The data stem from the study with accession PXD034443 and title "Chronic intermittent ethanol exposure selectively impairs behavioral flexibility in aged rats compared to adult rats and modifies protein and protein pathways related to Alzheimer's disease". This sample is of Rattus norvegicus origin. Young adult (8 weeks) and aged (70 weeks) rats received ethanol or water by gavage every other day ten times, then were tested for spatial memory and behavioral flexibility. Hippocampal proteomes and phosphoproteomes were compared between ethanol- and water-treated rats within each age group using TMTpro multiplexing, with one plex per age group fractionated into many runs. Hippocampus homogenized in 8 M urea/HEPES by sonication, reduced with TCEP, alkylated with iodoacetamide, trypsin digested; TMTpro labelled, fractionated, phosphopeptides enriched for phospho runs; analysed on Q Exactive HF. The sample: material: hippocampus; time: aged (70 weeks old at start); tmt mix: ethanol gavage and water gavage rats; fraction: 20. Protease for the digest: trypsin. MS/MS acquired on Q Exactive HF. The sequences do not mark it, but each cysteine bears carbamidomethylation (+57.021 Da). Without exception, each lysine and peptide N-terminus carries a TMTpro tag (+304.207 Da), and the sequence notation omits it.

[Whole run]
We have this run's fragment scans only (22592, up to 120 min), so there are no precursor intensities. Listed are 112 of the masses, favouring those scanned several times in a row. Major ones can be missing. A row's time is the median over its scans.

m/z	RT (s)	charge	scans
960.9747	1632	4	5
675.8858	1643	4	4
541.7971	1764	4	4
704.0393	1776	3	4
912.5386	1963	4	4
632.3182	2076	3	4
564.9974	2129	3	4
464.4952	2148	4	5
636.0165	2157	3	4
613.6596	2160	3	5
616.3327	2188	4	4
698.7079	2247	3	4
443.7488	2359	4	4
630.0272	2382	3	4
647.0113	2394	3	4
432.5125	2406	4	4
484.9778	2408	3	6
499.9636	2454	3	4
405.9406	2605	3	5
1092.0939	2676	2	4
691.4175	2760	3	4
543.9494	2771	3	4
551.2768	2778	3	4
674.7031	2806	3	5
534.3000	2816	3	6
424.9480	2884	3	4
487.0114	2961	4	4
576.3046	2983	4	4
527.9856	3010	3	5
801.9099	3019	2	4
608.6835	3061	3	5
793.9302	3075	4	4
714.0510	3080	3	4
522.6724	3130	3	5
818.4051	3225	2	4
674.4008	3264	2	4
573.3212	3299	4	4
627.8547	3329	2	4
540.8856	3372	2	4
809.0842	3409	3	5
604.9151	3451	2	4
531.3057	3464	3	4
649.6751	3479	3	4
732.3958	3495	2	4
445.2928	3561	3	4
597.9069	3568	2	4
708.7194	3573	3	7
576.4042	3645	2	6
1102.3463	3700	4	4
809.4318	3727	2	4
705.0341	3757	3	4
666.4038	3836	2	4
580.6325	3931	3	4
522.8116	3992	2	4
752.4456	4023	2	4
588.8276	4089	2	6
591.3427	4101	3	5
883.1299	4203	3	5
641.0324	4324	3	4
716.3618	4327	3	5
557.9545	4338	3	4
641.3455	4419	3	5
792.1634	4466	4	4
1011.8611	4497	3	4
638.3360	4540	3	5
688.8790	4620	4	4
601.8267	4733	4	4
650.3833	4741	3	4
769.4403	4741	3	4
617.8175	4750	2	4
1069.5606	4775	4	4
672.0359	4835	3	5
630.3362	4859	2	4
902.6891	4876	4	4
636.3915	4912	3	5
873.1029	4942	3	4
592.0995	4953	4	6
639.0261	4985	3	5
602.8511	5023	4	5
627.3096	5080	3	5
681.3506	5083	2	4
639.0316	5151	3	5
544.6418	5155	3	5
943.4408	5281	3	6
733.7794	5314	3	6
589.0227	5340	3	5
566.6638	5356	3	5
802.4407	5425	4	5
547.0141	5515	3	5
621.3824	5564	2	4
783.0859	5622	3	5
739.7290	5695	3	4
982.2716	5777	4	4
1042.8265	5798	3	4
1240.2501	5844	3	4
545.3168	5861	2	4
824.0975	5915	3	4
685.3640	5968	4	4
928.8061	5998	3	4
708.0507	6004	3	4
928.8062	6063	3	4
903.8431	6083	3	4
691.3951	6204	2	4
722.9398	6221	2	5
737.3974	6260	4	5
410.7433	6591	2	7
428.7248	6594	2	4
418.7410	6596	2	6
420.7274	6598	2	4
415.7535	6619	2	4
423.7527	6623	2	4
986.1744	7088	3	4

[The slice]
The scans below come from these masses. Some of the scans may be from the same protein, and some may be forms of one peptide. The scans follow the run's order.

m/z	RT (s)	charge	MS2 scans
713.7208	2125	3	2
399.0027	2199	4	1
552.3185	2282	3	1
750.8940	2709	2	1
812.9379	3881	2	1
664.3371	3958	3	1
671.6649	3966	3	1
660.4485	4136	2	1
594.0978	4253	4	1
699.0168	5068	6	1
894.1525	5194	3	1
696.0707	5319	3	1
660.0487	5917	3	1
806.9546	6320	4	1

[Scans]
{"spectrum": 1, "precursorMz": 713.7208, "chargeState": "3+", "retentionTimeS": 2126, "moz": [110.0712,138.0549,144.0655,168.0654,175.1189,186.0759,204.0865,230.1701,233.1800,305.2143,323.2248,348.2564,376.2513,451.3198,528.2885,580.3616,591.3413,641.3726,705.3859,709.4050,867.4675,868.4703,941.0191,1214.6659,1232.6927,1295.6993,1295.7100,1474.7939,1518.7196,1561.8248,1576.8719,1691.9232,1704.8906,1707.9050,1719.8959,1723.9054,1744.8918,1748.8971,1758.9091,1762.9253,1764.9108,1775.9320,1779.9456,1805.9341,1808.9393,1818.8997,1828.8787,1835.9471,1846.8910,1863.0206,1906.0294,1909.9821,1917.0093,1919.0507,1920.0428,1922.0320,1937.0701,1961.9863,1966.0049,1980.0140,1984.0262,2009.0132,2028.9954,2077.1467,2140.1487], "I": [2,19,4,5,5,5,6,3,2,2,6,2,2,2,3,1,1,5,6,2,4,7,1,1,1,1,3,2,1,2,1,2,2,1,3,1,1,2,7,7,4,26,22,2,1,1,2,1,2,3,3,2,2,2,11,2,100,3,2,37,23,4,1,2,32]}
Annotation: none made
Top candidate: no peptide assigned

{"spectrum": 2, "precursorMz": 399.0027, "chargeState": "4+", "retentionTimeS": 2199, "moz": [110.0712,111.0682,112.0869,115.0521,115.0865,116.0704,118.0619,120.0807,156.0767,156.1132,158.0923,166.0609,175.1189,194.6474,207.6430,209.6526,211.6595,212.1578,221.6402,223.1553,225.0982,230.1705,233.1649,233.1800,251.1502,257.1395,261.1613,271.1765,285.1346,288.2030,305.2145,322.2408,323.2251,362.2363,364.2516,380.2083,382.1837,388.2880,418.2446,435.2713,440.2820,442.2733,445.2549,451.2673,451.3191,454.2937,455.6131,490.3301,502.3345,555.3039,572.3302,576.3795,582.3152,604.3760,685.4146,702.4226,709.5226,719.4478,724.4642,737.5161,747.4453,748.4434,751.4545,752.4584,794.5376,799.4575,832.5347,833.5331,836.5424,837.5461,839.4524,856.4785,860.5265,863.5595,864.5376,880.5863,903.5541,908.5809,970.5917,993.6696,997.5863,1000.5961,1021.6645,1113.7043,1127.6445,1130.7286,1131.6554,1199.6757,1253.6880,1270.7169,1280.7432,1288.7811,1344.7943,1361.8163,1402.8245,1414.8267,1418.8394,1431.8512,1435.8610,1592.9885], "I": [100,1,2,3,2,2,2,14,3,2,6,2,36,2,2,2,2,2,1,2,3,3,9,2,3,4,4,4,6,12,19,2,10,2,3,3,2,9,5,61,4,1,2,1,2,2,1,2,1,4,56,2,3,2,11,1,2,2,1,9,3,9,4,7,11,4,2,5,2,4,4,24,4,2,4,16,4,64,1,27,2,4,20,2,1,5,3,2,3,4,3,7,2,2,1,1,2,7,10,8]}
Annotation: 175.1189 is y1; 288.2030 is y2; 435.2713 is y3; 572.3302 is y4; 685.4146 is y5; 799.4575 is y6; 856.4785 is y7; 737.5161 is b1; 794.5376 is b2; 908.5809 is b3; 1021.6645 is b4; 158.0923 is y1-17; 271.1765 is y2-17; 418.2446 is y3-17; 555.3039 is y4-17; 839.4524 is y7-17; 502.3345 is b4-18(2+); 709.5226 is a1; 880.5863 is a3; 993.6696 is a4; 1592.9885 is p; 223.1553 is internal LH-28; 233.1649 is internal FI-28; 251.1502 is internal LH; 257.1395 is internal HF-28; 261.1613 is internal FI; 285.1346 is internal HF; 110.0712 is immonium H; 112.0869 is immonium R-17; 120.0807 is immonium F; 305.2145 is tag ion
Top candidate: KGNLHFIR
How sure: firm, 99%
Source protein: Pantothenate kinase 2 (Pank2, F1LT70)

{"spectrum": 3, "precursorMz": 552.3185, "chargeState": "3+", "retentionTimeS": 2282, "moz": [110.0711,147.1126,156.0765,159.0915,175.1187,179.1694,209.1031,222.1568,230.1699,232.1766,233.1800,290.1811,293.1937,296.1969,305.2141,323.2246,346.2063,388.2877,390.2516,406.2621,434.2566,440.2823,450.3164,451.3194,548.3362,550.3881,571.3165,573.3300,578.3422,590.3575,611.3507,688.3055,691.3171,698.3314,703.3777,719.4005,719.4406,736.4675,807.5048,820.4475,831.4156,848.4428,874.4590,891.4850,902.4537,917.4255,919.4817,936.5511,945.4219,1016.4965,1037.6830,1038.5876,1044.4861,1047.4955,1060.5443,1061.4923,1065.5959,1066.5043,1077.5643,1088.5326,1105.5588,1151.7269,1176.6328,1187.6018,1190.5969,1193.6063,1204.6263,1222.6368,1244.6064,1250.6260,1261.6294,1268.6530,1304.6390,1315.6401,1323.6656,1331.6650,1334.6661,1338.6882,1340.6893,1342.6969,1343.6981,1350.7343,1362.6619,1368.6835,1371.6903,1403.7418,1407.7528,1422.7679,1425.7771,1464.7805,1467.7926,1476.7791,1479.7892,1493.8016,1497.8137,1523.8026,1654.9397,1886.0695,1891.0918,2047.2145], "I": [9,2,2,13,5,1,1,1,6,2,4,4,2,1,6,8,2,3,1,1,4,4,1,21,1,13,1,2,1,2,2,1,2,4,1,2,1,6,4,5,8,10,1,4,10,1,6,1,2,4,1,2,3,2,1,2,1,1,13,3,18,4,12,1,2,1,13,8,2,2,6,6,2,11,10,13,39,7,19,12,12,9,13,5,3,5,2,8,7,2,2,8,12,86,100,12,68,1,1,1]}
Annotation: 451.3194 is y1; 550.3881 is y2; 736.4675 is y3; 807.5048 is y4; 936.5511 is y5; 1065.5959 is y6; 611.3507 is y7(2+); 434.2566 is b1; 590.3575 is b2; 719.4005 is b3; 848.4428 is b4; 919.4817 is b5; 1105.5588 is b6; 1204.6263 is b7; 719.4406 is y3-17; 573.3300 is b2-17; 831.4156 is b4-17; 902.4537 is b5-17; 1088.5326 is b6-17; 1187.6018 is b7-17; 406.2621 is a1; 820.4475 is a4; 891.4850 is a5; 1077.5643 is a6; 1176.6328 is a7; 1654.9397 is p; 159.0915 is immonium W; 305.2141 is tag ion
Top candidate: EREEAWVK
How sure: firm, 99%
Source protein: Serine/threonine-protein phosphatase 2A 56 kDa regulatory subunit (Ppp2r5c, A0A8I6A0C3)

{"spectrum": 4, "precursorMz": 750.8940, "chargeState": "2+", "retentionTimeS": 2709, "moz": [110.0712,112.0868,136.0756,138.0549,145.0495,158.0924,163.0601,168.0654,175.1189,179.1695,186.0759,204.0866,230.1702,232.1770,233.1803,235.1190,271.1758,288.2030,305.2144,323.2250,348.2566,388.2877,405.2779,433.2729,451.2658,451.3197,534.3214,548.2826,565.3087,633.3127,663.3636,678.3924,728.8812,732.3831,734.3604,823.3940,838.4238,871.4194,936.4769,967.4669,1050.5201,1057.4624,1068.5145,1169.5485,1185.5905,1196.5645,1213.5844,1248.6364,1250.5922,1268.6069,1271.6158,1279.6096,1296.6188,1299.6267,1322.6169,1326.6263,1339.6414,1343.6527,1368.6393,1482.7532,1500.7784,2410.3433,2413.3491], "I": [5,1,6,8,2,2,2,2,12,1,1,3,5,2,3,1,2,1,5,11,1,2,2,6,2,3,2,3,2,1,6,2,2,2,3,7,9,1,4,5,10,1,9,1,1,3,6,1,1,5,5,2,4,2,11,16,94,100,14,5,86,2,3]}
Annotation: 175.1189 is y1; 288.2030 is y2; 451.2658 is y3; 565.3087 is y4; 678.3924 is y5; 838.4238 is y6; 967.4669 is y7; 1068.5145 is y8; 433.2729 is b1; 534.3214 is b2; 663.3636 is b3; 823.3940 is b4; 936.4769 is b5; 1050.5201 is b6; 1213.5844 is b7; 158.0924 is y1-17; 271.1758 is y2-17; 548.2826 is y4-17; 1196.5645 is b7-17; 405.2779 is a1; 1185.5905 is a7; 1500.7784 is p; 112.0868 is immonium R-17; 136.0756 is immonium Y; 305.2144 is tag ion
Top candidate: QTECLNYIR
How sure: firm, 99%
Source protein: Semaphorin-4D (Sema4d, A0A8I6G5Q1)

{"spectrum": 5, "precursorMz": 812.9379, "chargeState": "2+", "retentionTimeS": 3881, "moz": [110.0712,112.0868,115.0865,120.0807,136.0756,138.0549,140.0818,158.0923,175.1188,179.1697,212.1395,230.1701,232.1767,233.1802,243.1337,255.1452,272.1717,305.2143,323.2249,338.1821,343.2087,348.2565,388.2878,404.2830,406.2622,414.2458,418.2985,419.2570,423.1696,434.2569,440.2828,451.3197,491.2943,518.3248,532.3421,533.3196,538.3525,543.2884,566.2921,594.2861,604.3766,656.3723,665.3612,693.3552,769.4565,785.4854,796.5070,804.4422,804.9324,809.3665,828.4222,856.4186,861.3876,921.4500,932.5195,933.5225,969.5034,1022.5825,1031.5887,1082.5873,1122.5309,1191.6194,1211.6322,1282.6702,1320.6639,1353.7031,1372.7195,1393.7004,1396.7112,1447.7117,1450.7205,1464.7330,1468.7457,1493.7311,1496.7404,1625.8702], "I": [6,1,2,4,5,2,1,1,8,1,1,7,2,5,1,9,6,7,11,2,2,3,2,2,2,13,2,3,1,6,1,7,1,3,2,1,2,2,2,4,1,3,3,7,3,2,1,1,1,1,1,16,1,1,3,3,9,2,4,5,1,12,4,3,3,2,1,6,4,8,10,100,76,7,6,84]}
Annotation: 175.1188 is y1; 272.1717 is y2; 343.2087 is y3; 414.2458 is y4; 543.2884 is y5; 656.3723 is y6; 769.4565 is y7; 932.5195 is y8; 1031.5887 is y9; 1191.6194 is y10; 434.2569 is b1; 594.2861 is b2; 693.3552 is b3; 856.4186 is b4; 969.5034 is b5; 1082.5873 is b6; 1211.6322 is b7; 1282.6702 is b8; 1353.7031 is b9; 158.0923 is y1-17; 255.1452 is y2-17; 406.2622 is a1; 566.2921 is a2; 665.3612 is a3; 828.4222 is a4; 423.1696 is internal CVY; 112.0868 is immonium R-17; 136.0756 is immonium Y; 305.2143 is tag ion; 933.5225 is y8 iso1
Top candidate: ECVYIIEAAPR
How sure: firm, 99%
Source protein: Neuropilin and tolloid-like protein 1 (Neto1, D4AAD6)

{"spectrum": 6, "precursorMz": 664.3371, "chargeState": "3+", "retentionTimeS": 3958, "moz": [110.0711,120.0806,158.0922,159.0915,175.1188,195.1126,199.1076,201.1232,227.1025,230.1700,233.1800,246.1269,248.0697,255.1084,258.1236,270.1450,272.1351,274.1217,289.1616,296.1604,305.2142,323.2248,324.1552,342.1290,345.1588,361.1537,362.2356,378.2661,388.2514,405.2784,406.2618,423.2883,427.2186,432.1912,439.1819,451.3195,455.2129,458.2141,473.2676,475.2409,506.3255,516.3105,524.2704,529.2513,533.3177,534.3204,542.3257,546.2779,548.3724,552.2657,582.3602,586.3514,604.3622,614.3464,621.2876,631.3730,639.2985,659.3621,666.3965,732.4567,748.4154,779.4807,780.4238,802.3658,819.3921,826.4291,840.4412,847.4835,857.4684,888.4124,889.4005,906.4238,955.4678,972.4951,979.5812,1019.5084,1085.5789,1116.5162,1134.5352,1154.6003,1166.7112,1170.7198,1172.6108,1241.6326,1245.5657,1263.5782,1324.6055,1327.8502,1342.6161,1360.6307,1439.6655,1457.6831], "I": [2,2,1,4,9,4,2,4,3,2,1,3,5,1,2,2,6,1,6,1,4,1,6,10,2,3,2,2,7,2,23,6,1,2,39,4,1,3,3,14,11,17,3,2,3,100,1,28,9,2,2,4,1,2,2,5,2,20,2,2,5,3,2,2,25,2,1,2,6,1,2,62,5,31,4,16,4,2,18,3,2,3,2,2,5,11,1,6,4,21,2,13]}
Annotation: 175.1188 is y1; 289.1616 is y2; 475.2409 is y3; 546.2779 is y4; 659.3621 is y5; 819.3921 is y6; 906.4238 is y7; 1019.5084 is y8; 1134.5352 is y9; 1263.5782 is y10; 1360.6307 is y11; 1457.6831 is y12; 406.2618 is b1; 534.3204 is b2; 631.3730 is b3; 857.4684 is b5; 972.4951 is b6; 1085.5789 is b7; 1172.6108 is b8; 158.0922 is y1-17; 272.1351 is y2-17; 458.2141 is y3-17; 529.2513 is y4-17; 802.3658 is y6-17; 888.4124 is y7-18; 889.4005 is y7-17; 1116.5162 is y9-18; 1245.5657 is y10-18; 1342.6161 is y11-18; 1439.6655 is y12-18; 516.3105 is b2-18; 614.3464 is b3-17; 840.4412 is b5-17; 955.4678 is b6-17; 1154.6003 is b8-18; 378.2661 is a1; 506.3255 is a2; 195.1126 is internal PP; 199.1076 is internal PE-28; 201.1232 is internal IS; 227.1025 is internal PE; 246.1269 is internal CI-28; 248.0697 is internal SC; 258.1236 is internal AW; 274.1217 is internal CI; 324.1552 is internal PPE; 342.1290 is internal PED; 345.1588 is internal CIA; 361.1537 is internal ISC; 432.1912 is internal SCIA; 439.1819 is internal PPED; 455.2129 is internal PEDI; 552.2657 is internal PPEDI; 639.2985 is internal PPEDIS; 159.0915 is immonium W; 305.2142 is tag ion
Top candidate: TQPPEDISCIAWNR
How sure: firm, 99%
Source protein: Protein transport protein Sec31A (Sec31a, Q9Z2Q1)

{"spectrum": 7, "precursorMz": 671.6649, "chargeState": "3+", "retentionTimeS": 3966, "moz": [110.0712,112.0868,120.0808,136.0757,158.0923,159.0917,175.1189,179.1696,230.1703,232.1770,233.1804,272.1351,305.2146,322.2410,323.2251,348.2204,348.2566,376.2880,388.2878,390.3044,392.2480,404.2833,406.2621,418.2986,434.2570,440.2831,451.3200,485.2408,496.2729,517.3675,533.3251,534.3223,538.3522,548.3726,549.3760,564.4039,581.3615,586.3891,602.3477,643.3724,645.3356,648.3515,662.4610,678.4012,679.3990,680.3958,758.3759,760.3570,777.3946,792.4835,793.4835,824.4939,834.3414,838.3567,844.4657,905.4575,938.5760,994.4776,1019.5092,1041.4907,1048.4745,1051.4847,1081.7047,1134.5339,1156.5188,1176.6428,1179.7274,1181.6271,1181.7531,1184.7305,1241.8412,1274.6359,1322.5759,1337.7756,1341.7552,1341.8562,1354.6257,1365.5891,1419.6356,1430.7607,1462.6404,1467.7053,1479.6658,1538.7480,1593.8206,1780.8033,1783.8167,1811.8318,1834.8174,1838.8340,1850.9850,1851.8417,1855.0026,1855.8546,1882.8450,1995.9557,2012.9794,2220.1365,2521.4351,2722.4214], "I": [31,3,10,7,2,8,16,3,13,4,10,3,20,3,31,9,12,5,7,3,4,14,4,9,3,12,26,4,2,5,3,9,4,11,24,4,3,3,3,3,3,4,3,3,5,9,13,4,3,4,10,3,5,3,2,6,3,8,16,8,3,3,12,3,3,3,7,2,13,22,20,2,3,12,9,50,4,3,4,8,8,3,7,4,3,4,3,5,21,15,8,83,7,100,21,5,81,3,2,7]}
Annotation: 175.1189 is y1; 1019.5092 is y8; 1156.5188 is y9; 1479.6658 is y12; 406.2621 is b1; 534.3223 is b2; 994.4776 is b6; 1354.6257 is b9; 1467.7053 is b10; 1538.7480 is b11; 158.0923 is y1-17; 272.1351 is y2-17; 1365.5891 is y11-17; 1462.6404 is y12-17; 2012.9794 is p; 112.0868 is immonium R-17; 159.0917 is immonium W; 305.2146 is tag ion
Top candidate: TQPPEDISCIAWNR with a sodium ion in place of a proton (+21.982 Da) (unlocalised)
How sure: tentative, 40%
Source protein: Protein transport protein Sec31A (Sec31a, Q9Z2Q1), if the peptide is right

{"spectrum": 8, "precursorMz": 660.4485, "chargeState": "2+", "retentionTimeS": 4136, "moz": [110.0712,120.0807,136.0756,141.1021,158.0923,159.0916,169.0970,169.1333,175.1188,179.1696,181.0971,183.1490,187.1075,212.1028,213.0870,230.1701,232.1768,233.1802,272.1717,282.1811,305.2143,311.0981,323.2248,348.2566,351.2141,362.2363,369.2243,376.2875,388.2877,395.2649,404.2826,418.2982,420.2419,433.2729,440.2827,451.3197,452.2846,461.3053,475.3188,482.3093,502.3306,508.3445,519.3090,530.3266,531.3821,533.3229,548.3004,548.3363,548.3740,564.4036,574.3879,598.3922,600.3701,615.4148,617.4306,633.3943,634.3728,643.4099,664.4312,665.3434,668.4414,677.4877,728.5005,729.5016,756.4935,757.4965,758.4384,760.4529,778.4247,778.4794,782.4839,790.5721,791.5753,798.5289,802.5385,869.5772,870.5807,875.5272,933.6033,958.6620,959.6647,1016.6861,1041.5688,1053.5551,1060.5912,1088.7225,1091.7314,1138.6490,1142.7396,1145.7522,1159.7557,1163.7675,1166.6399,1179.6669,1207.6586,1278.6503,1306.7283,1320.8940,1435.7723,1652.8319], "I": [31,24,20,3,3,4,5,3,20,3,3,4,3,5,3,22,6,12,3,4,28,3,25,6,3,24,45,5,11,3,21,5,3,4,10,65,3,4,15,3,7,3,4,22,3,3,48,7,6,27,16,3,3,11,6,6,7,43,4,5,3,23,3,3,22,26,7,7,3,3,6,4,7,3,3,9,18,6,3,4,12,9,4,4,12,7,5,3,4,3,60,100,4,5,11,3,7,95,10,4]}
Annotation: 451.3197 is y1; 564.4036 is y2; 677.4877 is y3; 790.5721 is y4; 958.6620 is y6; 362.2363 is b1; 530.3266 is b3; 643.4099 is b4; 756.4935 is b5; 869.5772 is b6; 502.3306 is a3; 615.4148 is a4; 728.5005 is a5; 282.1811 is internal PAL; 395.2649 is internal PALL; 305.2143 is tag ion
Top candidate: GPALLIK
How sure: good, 95%
Source protein: Sterile alpha motif domain containing 9 like (Samd9l, A0A8I6AKY8)

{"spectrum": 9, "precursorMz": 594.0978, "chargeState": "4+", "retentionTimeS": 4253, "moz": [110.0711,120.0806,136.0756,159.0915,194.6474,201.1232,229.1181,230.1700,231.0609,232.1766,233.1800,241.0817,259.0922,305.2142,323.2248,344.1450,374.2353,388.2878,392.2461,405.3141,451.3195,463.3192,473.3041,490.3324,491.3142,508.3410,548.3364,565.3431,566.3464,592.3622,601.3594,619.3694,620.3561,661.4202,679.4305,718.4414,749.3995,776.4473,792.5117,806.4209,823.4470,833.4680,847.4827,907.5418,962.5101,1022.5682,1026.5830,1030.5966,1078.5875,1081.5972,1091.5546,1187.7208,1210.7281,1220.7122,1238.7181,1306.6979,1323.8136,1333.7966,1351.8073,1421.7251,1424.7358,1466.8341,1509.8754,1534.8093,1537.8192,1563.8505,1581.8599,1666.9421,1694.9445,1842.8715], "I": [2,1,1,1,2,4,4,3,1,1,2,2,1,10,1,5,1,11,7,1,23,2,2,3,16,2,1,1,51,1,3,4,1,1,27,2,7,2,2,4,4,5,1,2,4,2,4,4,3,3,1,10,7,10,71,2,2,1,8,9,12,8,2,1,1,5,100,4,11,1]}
Annotation: 451.3195 is y1; 566.3464 is y2; 679.4305 is y3; 792.5117 is y4; 907.5418 is y5; 1022.5682 is y6; 392.2461 is b1; 491.3142 is b2; 620.3561 is b3; 749.3995 is b4; 806.4209 is b5; 1238.7181 is b6; 1351.8073 is b7; 1466.8341 is b8; 1581.8599 is b9; 1694.9445 is b10; 548.3364 is y2-18; 661.4202 is y3-18; 473.3041 is b2-18; 1220.7122 is b6-18; 1333.7966 is b7-18; 1563.8505 is b9-18; 463.3192 is a2; 592.3622 is a3; 1210.7281 is a6; 1323.8136 is a7; 1666.9421 is a10; 201.1232 is internal VE-28; 229.1181 is internal VE; 231.0609 is internal DD; 241.0817 is internal EE-18; 259.0922 is internal EE; 344.1450 is internal IDD; 490.3324 is internal GK; 601.3594 is internal EGK-18; 619.3694 is internal EGK; 718.4414 is internal GKID; 776.4473 is internal KIDD; 305.2142 is tag ion
Top candidate: SVEEGKIDDILDK
How sure: firm, 99%
Source protein: Synapse-associated protein 1 (Syap1, A6K2N4)

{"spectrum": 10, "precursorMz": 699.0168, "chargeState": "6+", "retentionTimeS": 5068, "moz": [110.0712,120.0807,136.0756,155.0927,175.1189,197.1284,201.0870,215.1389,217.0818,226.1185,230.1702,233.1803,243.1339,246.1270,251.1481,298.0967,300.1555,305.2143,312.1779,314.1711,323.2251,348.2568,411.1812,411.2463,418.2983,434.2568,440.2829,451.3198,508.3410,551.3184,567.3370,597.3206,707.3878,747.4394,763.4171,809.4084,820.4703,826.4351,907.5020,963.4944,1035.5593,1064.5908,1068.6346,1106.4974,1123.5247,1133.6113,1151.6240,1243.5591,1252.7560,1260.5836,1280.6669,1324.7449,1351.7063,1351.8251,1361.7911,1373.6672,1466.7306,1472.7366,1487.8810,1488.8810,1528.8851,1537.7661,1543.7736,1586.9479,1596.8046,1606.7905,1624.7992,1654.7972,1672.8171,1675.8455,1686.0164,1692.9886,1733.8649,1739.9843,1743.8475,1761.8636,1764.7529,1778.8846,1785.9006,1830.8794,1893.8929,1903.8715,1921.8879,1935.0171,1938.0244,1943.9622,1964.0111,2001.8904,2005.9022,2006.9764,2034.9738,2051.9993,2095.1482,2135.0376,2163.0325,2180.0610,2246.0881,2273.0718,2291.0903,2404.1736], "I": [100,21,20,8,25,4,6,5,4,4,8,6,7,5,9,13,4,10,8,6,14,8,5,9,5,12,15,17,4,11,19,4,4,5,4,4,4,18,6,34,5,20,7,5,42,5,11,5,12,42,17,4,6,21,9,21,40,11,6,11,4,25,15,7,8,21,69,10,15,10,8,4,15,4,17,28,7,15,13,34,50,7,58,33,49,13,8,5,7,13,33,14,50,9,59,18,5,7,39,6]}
Annotation: none made
Top candidate: none found

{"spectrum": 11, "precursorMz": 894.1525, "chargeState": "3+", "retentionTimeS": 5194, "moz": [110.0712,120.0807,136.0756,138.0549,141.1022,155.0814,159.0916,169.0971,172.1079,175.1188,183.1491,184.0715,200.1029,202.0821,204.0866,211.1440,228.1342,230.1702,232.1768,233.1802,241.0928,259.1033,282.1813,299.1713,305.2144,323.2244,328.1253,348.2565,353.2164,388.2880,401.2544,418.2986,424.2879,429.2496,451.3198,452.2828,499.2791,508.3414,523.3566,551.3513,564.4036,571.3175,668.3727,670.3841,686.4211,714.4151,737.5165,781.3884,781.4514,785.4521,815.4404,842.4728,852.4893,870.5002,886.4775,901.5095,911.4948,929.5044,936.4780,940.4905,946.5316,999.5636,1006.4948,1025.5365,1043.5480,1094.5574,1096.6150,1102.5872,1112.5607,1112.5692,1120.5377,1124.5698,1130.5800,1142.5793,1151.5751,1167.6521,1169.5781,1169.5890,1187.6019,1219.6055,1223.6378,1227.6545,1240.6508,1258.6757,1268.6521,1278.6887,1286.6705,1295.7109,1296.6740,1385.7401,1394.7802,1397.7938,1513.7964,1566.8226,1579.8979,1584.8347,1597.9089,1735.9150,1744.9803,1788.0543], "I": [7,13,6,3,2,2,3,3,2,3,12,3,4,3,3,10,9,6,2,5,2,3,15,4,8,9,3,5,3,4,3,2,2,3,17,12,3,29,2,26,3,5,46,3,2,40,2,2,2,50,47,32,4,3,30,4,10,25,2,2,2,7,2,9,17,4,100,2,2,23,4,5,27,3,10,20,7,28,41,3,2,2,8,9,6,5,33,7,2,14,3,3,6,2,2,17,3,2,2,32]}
Annotation: 451.3198 is y1; 508.3414 is y2; 668.3727 is y3; 815.4404 is y4; 886.4775 is y5; 999.5636 is y6; 1096.6150 is y7; 1167.6521 is y8; 1295.7109 is y9; 1394.7802 is y10; 452.2828 is b1; 551.3513 is b2; 714.4151 is b3; 785.4521 is b4; 842.4728 is b5; 929.5044 is b6; 1043.5480 is b7; 1130.5800 is b8; 1187.6019 is b9; 1286.6705 is b10; 1385.7401 is b11; 1513.7964 is b12; 1584.8347 is b13; 1278.6887 is y9-17; 911.4948 is b6-18; 1025.5365 is b7-18; 1112.5692 is b8-18; 1169.5890 is b9-18; 1268.6521 is b10-18; 1566.8226 is b13-18; 424.2879 is a1; 523.3566 is a2; 686.4211 is a3; 901.5095 is a6; 1102.5872 is a8; 1258.6757 is a10; 141.1022 is internal AP-28; 169.0971 is internal AP; 172.1079 is internal QA-28; 183.1491 is internal PL-28; 184.0715 is internal SN-18; 200.1029 is internal QA; 202.0821 is internal SN; 211.1440 is internal PL; 228.1342 is internal VQ; 241.0928 is internal GSN-18; 259.1033 is internal GSN; 282.1813 is internal APL; 299.1713 is internal VQA; 353.2164 is internal APLA; 429.2496 is internal PLAF; 120.0807 is immonium F; 136.0756 is immonium Y; 305.2144 is tag ion
Top candidate: FVYAGSNSGVVQAPLAFCGK
How sure: firm, 99%
Source protein: Semaphorin-4D (Sema4d, A0A8I6G5Q1)

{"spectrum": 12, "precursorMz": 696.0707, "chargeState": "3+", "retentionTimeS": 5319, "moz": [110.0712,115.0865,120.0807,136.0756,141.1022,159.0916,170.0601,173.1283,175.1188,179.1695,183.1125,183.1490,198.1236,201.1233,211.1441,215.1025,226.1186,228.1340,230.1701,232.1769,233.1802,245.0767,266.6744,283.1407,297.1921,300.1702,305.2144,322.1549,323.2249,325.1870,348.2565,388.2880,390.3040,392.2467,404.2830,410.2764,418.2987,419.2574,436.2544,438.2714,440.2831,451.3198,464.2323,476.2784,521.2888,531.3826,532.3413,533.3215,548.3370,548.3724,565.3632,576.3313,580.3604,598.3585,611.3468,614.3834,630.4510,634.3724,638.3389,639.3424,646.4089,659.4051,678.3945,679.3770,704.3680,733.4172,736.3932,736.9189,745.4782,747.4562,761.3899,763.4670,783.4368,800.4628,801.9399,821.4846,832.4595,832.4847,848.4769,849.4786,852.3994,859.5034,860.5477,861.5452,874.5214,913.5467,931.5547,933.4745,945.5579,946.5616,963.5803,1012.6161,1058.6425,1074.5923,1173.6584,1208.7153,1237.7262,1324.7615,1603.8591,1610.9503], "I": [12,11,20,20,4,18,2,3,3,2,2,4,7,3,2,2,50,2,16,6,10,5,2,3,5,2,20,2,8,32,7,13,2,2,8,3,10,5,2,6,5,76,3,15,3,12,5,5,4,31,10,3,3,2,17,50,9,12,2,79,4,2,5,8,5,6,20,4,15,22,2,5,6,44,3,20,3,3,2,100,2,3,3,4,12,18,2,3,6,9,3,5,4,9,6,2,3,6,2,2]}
Annotation: 451.3198 is y1; 614.3834 is y2; 800.4628 is y3; 913.5467 is y4; 1012.6161 is y5; 1237.7262 is y7; 419.2574 is b1; 476.2784 is b2; 639.3424 is b3; 736.3932 is b4; 849.4786 is b5; 1074.5923 is b7; 1173.6584 is b8; 783.4368 is y3-17; 832.4595 is b5-17; 611.3468 is a3; 821.4846 is a5; 183.1490 is internal PI-28; 198.1236 is internal PQ-28; 211.1441 is internal PI; 226.1186 is internal PQ; 228.1340 is internal QV; 300.1702 is internal IW; 325.1870 is internal PQV; 436.2544 is internal PIPQ; 438.2714 is internal IPQV; 136.0756 is immonium Y; 159.0916 is immonium W; 305.2144 is tag ion
Top candidate: NGYPIPQVIWYK
How sure: firm, 99%
Source protein: Cell surface glycoprotein MUC18 (Mcam, Q9EPF2)

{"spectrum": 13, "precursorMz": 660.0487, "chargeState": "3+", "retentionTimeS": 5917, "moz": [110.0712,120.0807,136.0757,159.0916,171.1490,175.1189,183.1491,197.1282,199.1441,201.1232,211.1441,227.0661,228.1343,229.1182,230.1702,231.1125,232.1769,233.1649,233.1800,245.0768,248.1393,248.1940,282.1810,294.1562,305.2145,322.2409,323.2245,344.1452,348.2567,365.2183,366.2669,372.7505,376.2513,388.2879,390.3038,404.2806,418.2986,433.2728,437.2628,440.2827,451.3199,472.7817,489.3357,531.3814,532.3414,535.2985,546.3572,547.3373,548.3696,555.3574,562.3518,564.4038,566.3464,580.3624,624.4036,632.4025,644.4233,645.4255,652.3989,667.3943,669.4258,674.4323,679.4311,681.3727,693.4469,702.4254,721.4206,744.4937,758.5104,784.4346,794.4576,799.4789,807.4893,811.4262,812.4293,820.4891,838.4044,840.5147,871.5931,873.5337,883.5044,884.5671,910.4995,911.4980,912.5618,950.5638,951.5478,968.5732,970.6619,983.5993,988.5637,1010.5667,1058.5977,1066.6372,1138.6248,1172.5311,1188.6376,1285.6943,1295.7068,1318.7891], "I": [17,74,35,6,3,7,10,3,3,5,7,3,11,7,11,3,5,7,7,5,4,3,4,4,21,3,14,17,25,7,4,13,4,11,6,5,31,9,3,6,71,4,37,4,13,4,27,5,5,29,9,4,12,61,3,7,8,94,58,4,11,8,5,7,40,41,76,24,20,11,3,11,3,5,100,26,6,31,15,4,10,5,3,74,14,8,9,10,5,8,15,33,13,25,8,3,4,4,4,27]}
Annotation: 451.3199 is y1; 580.3624 is y2; 693.4469 is y3; 840.5147 is y4; 968.5732 is y5; 418.2986 is b1; 489.3357 is b2; 652.3989 is b3; 812.4293 is b4; 911.4980 is b5; 1010.5667 is b6; 1138.6248 is b7; 1285.6943 is b8; 562.3518 is y2-18; 950.5638 is y5-18; 951.5478 is y5-17; 390.3038 is a1; 624.4036 is a3; 784.4346 is a4; 883.5044 is a5; 171.1490 is internal VV-28; 199.1441 is internal VV; 228.1343 is internal VQ; 120.0807 is immonium F; 136.0757 is immonium Y; 305.2145 is tag ion
Top candidate: LAYCVVQFLEK
How sure: firm, 99%
Source protein: Serine/threonine-protein phosphatase 2A 56 kDa regulatory subunit (Ppp2r5c, A0A8I6A0C3)

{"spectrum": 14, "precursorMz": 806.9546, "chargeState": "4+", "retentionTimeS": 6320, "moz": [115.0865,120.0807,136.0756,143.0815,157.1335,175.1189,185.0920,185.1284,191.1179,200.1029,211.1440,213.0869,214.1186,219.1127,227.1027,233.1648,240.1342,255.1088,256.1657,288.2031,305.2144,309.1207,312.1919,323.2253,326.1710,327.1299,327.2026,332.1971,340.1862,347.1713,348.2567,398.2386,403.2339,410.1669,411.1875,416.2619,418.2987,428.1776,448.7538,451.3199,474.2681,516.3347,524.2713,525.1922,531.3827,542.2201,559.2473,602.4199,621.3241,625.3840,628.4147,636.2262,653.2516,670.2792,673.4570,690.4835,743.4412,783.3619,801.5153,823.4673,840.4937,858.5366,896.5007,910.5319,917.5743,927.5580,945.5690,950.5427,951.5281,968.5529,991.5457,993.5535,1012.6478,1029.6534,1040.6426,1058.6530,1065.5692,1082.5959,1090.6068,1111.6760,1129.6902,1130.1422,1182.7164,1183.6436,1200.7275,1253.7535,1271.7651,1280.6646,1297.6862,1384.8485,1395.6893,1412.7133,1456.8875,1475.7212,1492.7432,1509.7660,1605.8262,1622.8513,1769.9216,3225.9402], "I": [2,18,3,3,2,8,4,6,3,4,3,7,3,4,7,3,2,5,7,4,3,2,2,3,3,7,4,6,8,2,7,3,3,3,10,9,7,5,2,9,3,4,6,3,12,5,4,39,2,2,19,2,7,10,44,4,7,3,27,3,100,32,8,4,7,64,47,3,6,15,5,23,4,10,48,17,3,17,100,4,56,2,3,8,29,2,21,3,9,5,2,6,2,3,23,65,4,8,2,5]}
Annotation: 175.1189 is y1; 288.2031 is y2; 416.2619 is y3; 628.4147 is y5; 743.4412 is y6; 840.4937 is y7; 968.5529 is y8; 1082.5959 is y9; 1183.6436 is y10; 1297.6862 is y11; 1412.7133 is y12; 1509.7660 is y13; 1622.8513 is y14; 1769.9216 is y15; 418.2987 is b1; 531.3827 is b2; 602.4199 is b3; 673.4570 is b4; 801.5153 is b5; 858.5366 is b6; 945.5690 is b7; 1058.6530 is b8; 1129.6902 is b9; 1200.7275 is b10; 1271.7651 is b11; 1384.8485 is b12; 823.4673 is y7-17; 950.5427 is y8-18; 951.5281 is y8-17; 1065.5692 is y9-17; 1280.6646 is y11-17; 1395.6893 is y12-17; 1492.7432 is y13-17; 1605.8262 is y14-17; 927.5580 is b7-18; 1040.6426 is b8-18; 1111.6760 is b9-18; 1182.7164 is b10-18; 1253.7535 is b11-18; 917.5743 is a7; 115.0865 is internal AA-28; 143.0815 is internal AA; 157.1335 is internal LA-28; 185.0920 is internal PD-28; 185.1284 is internal LA; 191.1179 is internal AF-28; 200.1029 is internal AQ; 211.1440 is internal LP; 213.0869 is internal PD; 214.1186 is internal AAA; 219.1127 is internal AF; 256.1657 is internal LAA; 326.1710 is internal LPD; 327.1299 is internal PDN; 327.2026 is internal IAAA; 332.1971 is internal LAF; 403.2339 is internal ALAF; 428.1776 is internal PDNT; 542.2201 is internal PDNTN; 670.2792 is internal PDNTNQ; 120.0807 is immonium F; 305.2144 is tag ion
Top candidate: LLAAQGSIAAALAFLPDNTNQPDIVQLR
How sure: firm, 99%
Source protein: Protein transport protein Sec31A (Sec31a, Q9Z2Q1)

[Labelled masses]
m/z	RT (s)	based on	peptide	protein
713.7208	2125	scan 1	unknown	-
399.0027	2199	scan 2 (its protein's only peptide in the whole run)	KGNLHFIR	Pank2 (rests on one peptide)
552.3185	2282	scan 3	EREEAWVK	Ppp2r5c
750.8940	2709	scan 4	QTECLNYIR	Sema4d
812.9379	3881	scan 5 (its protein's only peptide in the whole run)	ECVYIIEAAPR	Neto1 (rests on one peptide)
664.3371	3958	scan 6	TQPPEDISCIAWNR	Sec31a
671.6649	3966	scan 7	TQPPEDISCIAWNR and a sodium ion in place of a proton (+21.982 Da), position not fixed by the fragments (only a guess)	Sec31a, if the peptide is right
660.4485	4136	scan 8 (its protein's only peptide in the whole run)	GPALLIK	Samd9l (rests on one peptide)
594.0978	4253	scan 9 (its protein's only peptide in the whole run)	SVEEGKIDDILDK	Syap1 (rests on one peptide)
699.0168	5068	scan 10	unknown	-
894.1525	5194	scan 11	FVYAGSNSGVVQAPLAFCGK	Sema4d
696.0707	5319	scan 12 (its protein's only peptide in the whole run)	NGYPIPQVIWYK	Mcam (rests on one peptide)
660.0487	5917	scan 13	LAYCVVQFLEK	Ppp2r5c
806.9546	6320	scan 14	LLAAQGSIAAALAFLPDNTNQPDIVQLR	Sec31a

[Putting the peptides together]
- Scans 3 and 13: 2 peptides of Serine/threonine-protein phosphatase 2A 56 kDa regulatory subunit (Ppp2r5c, A0A8I6A0C3). These scans cover residues 267-277 and 425-432 of its 524 residues.
- Scans 4 and 11: 2 peptides of Semaphorin-4D (Sema4d, A0A8I6G5Q1). These scans cover residues 105-113 and 486-505 of its 862 residues.
- Scans 6 and 14: 2 peptides of Protein transport protein Sec31A (Sec31a, Q9Z2Q1). These scans cover residues 165-178 and 756-783 of its 1249 residues. Scan 7 may belong here too.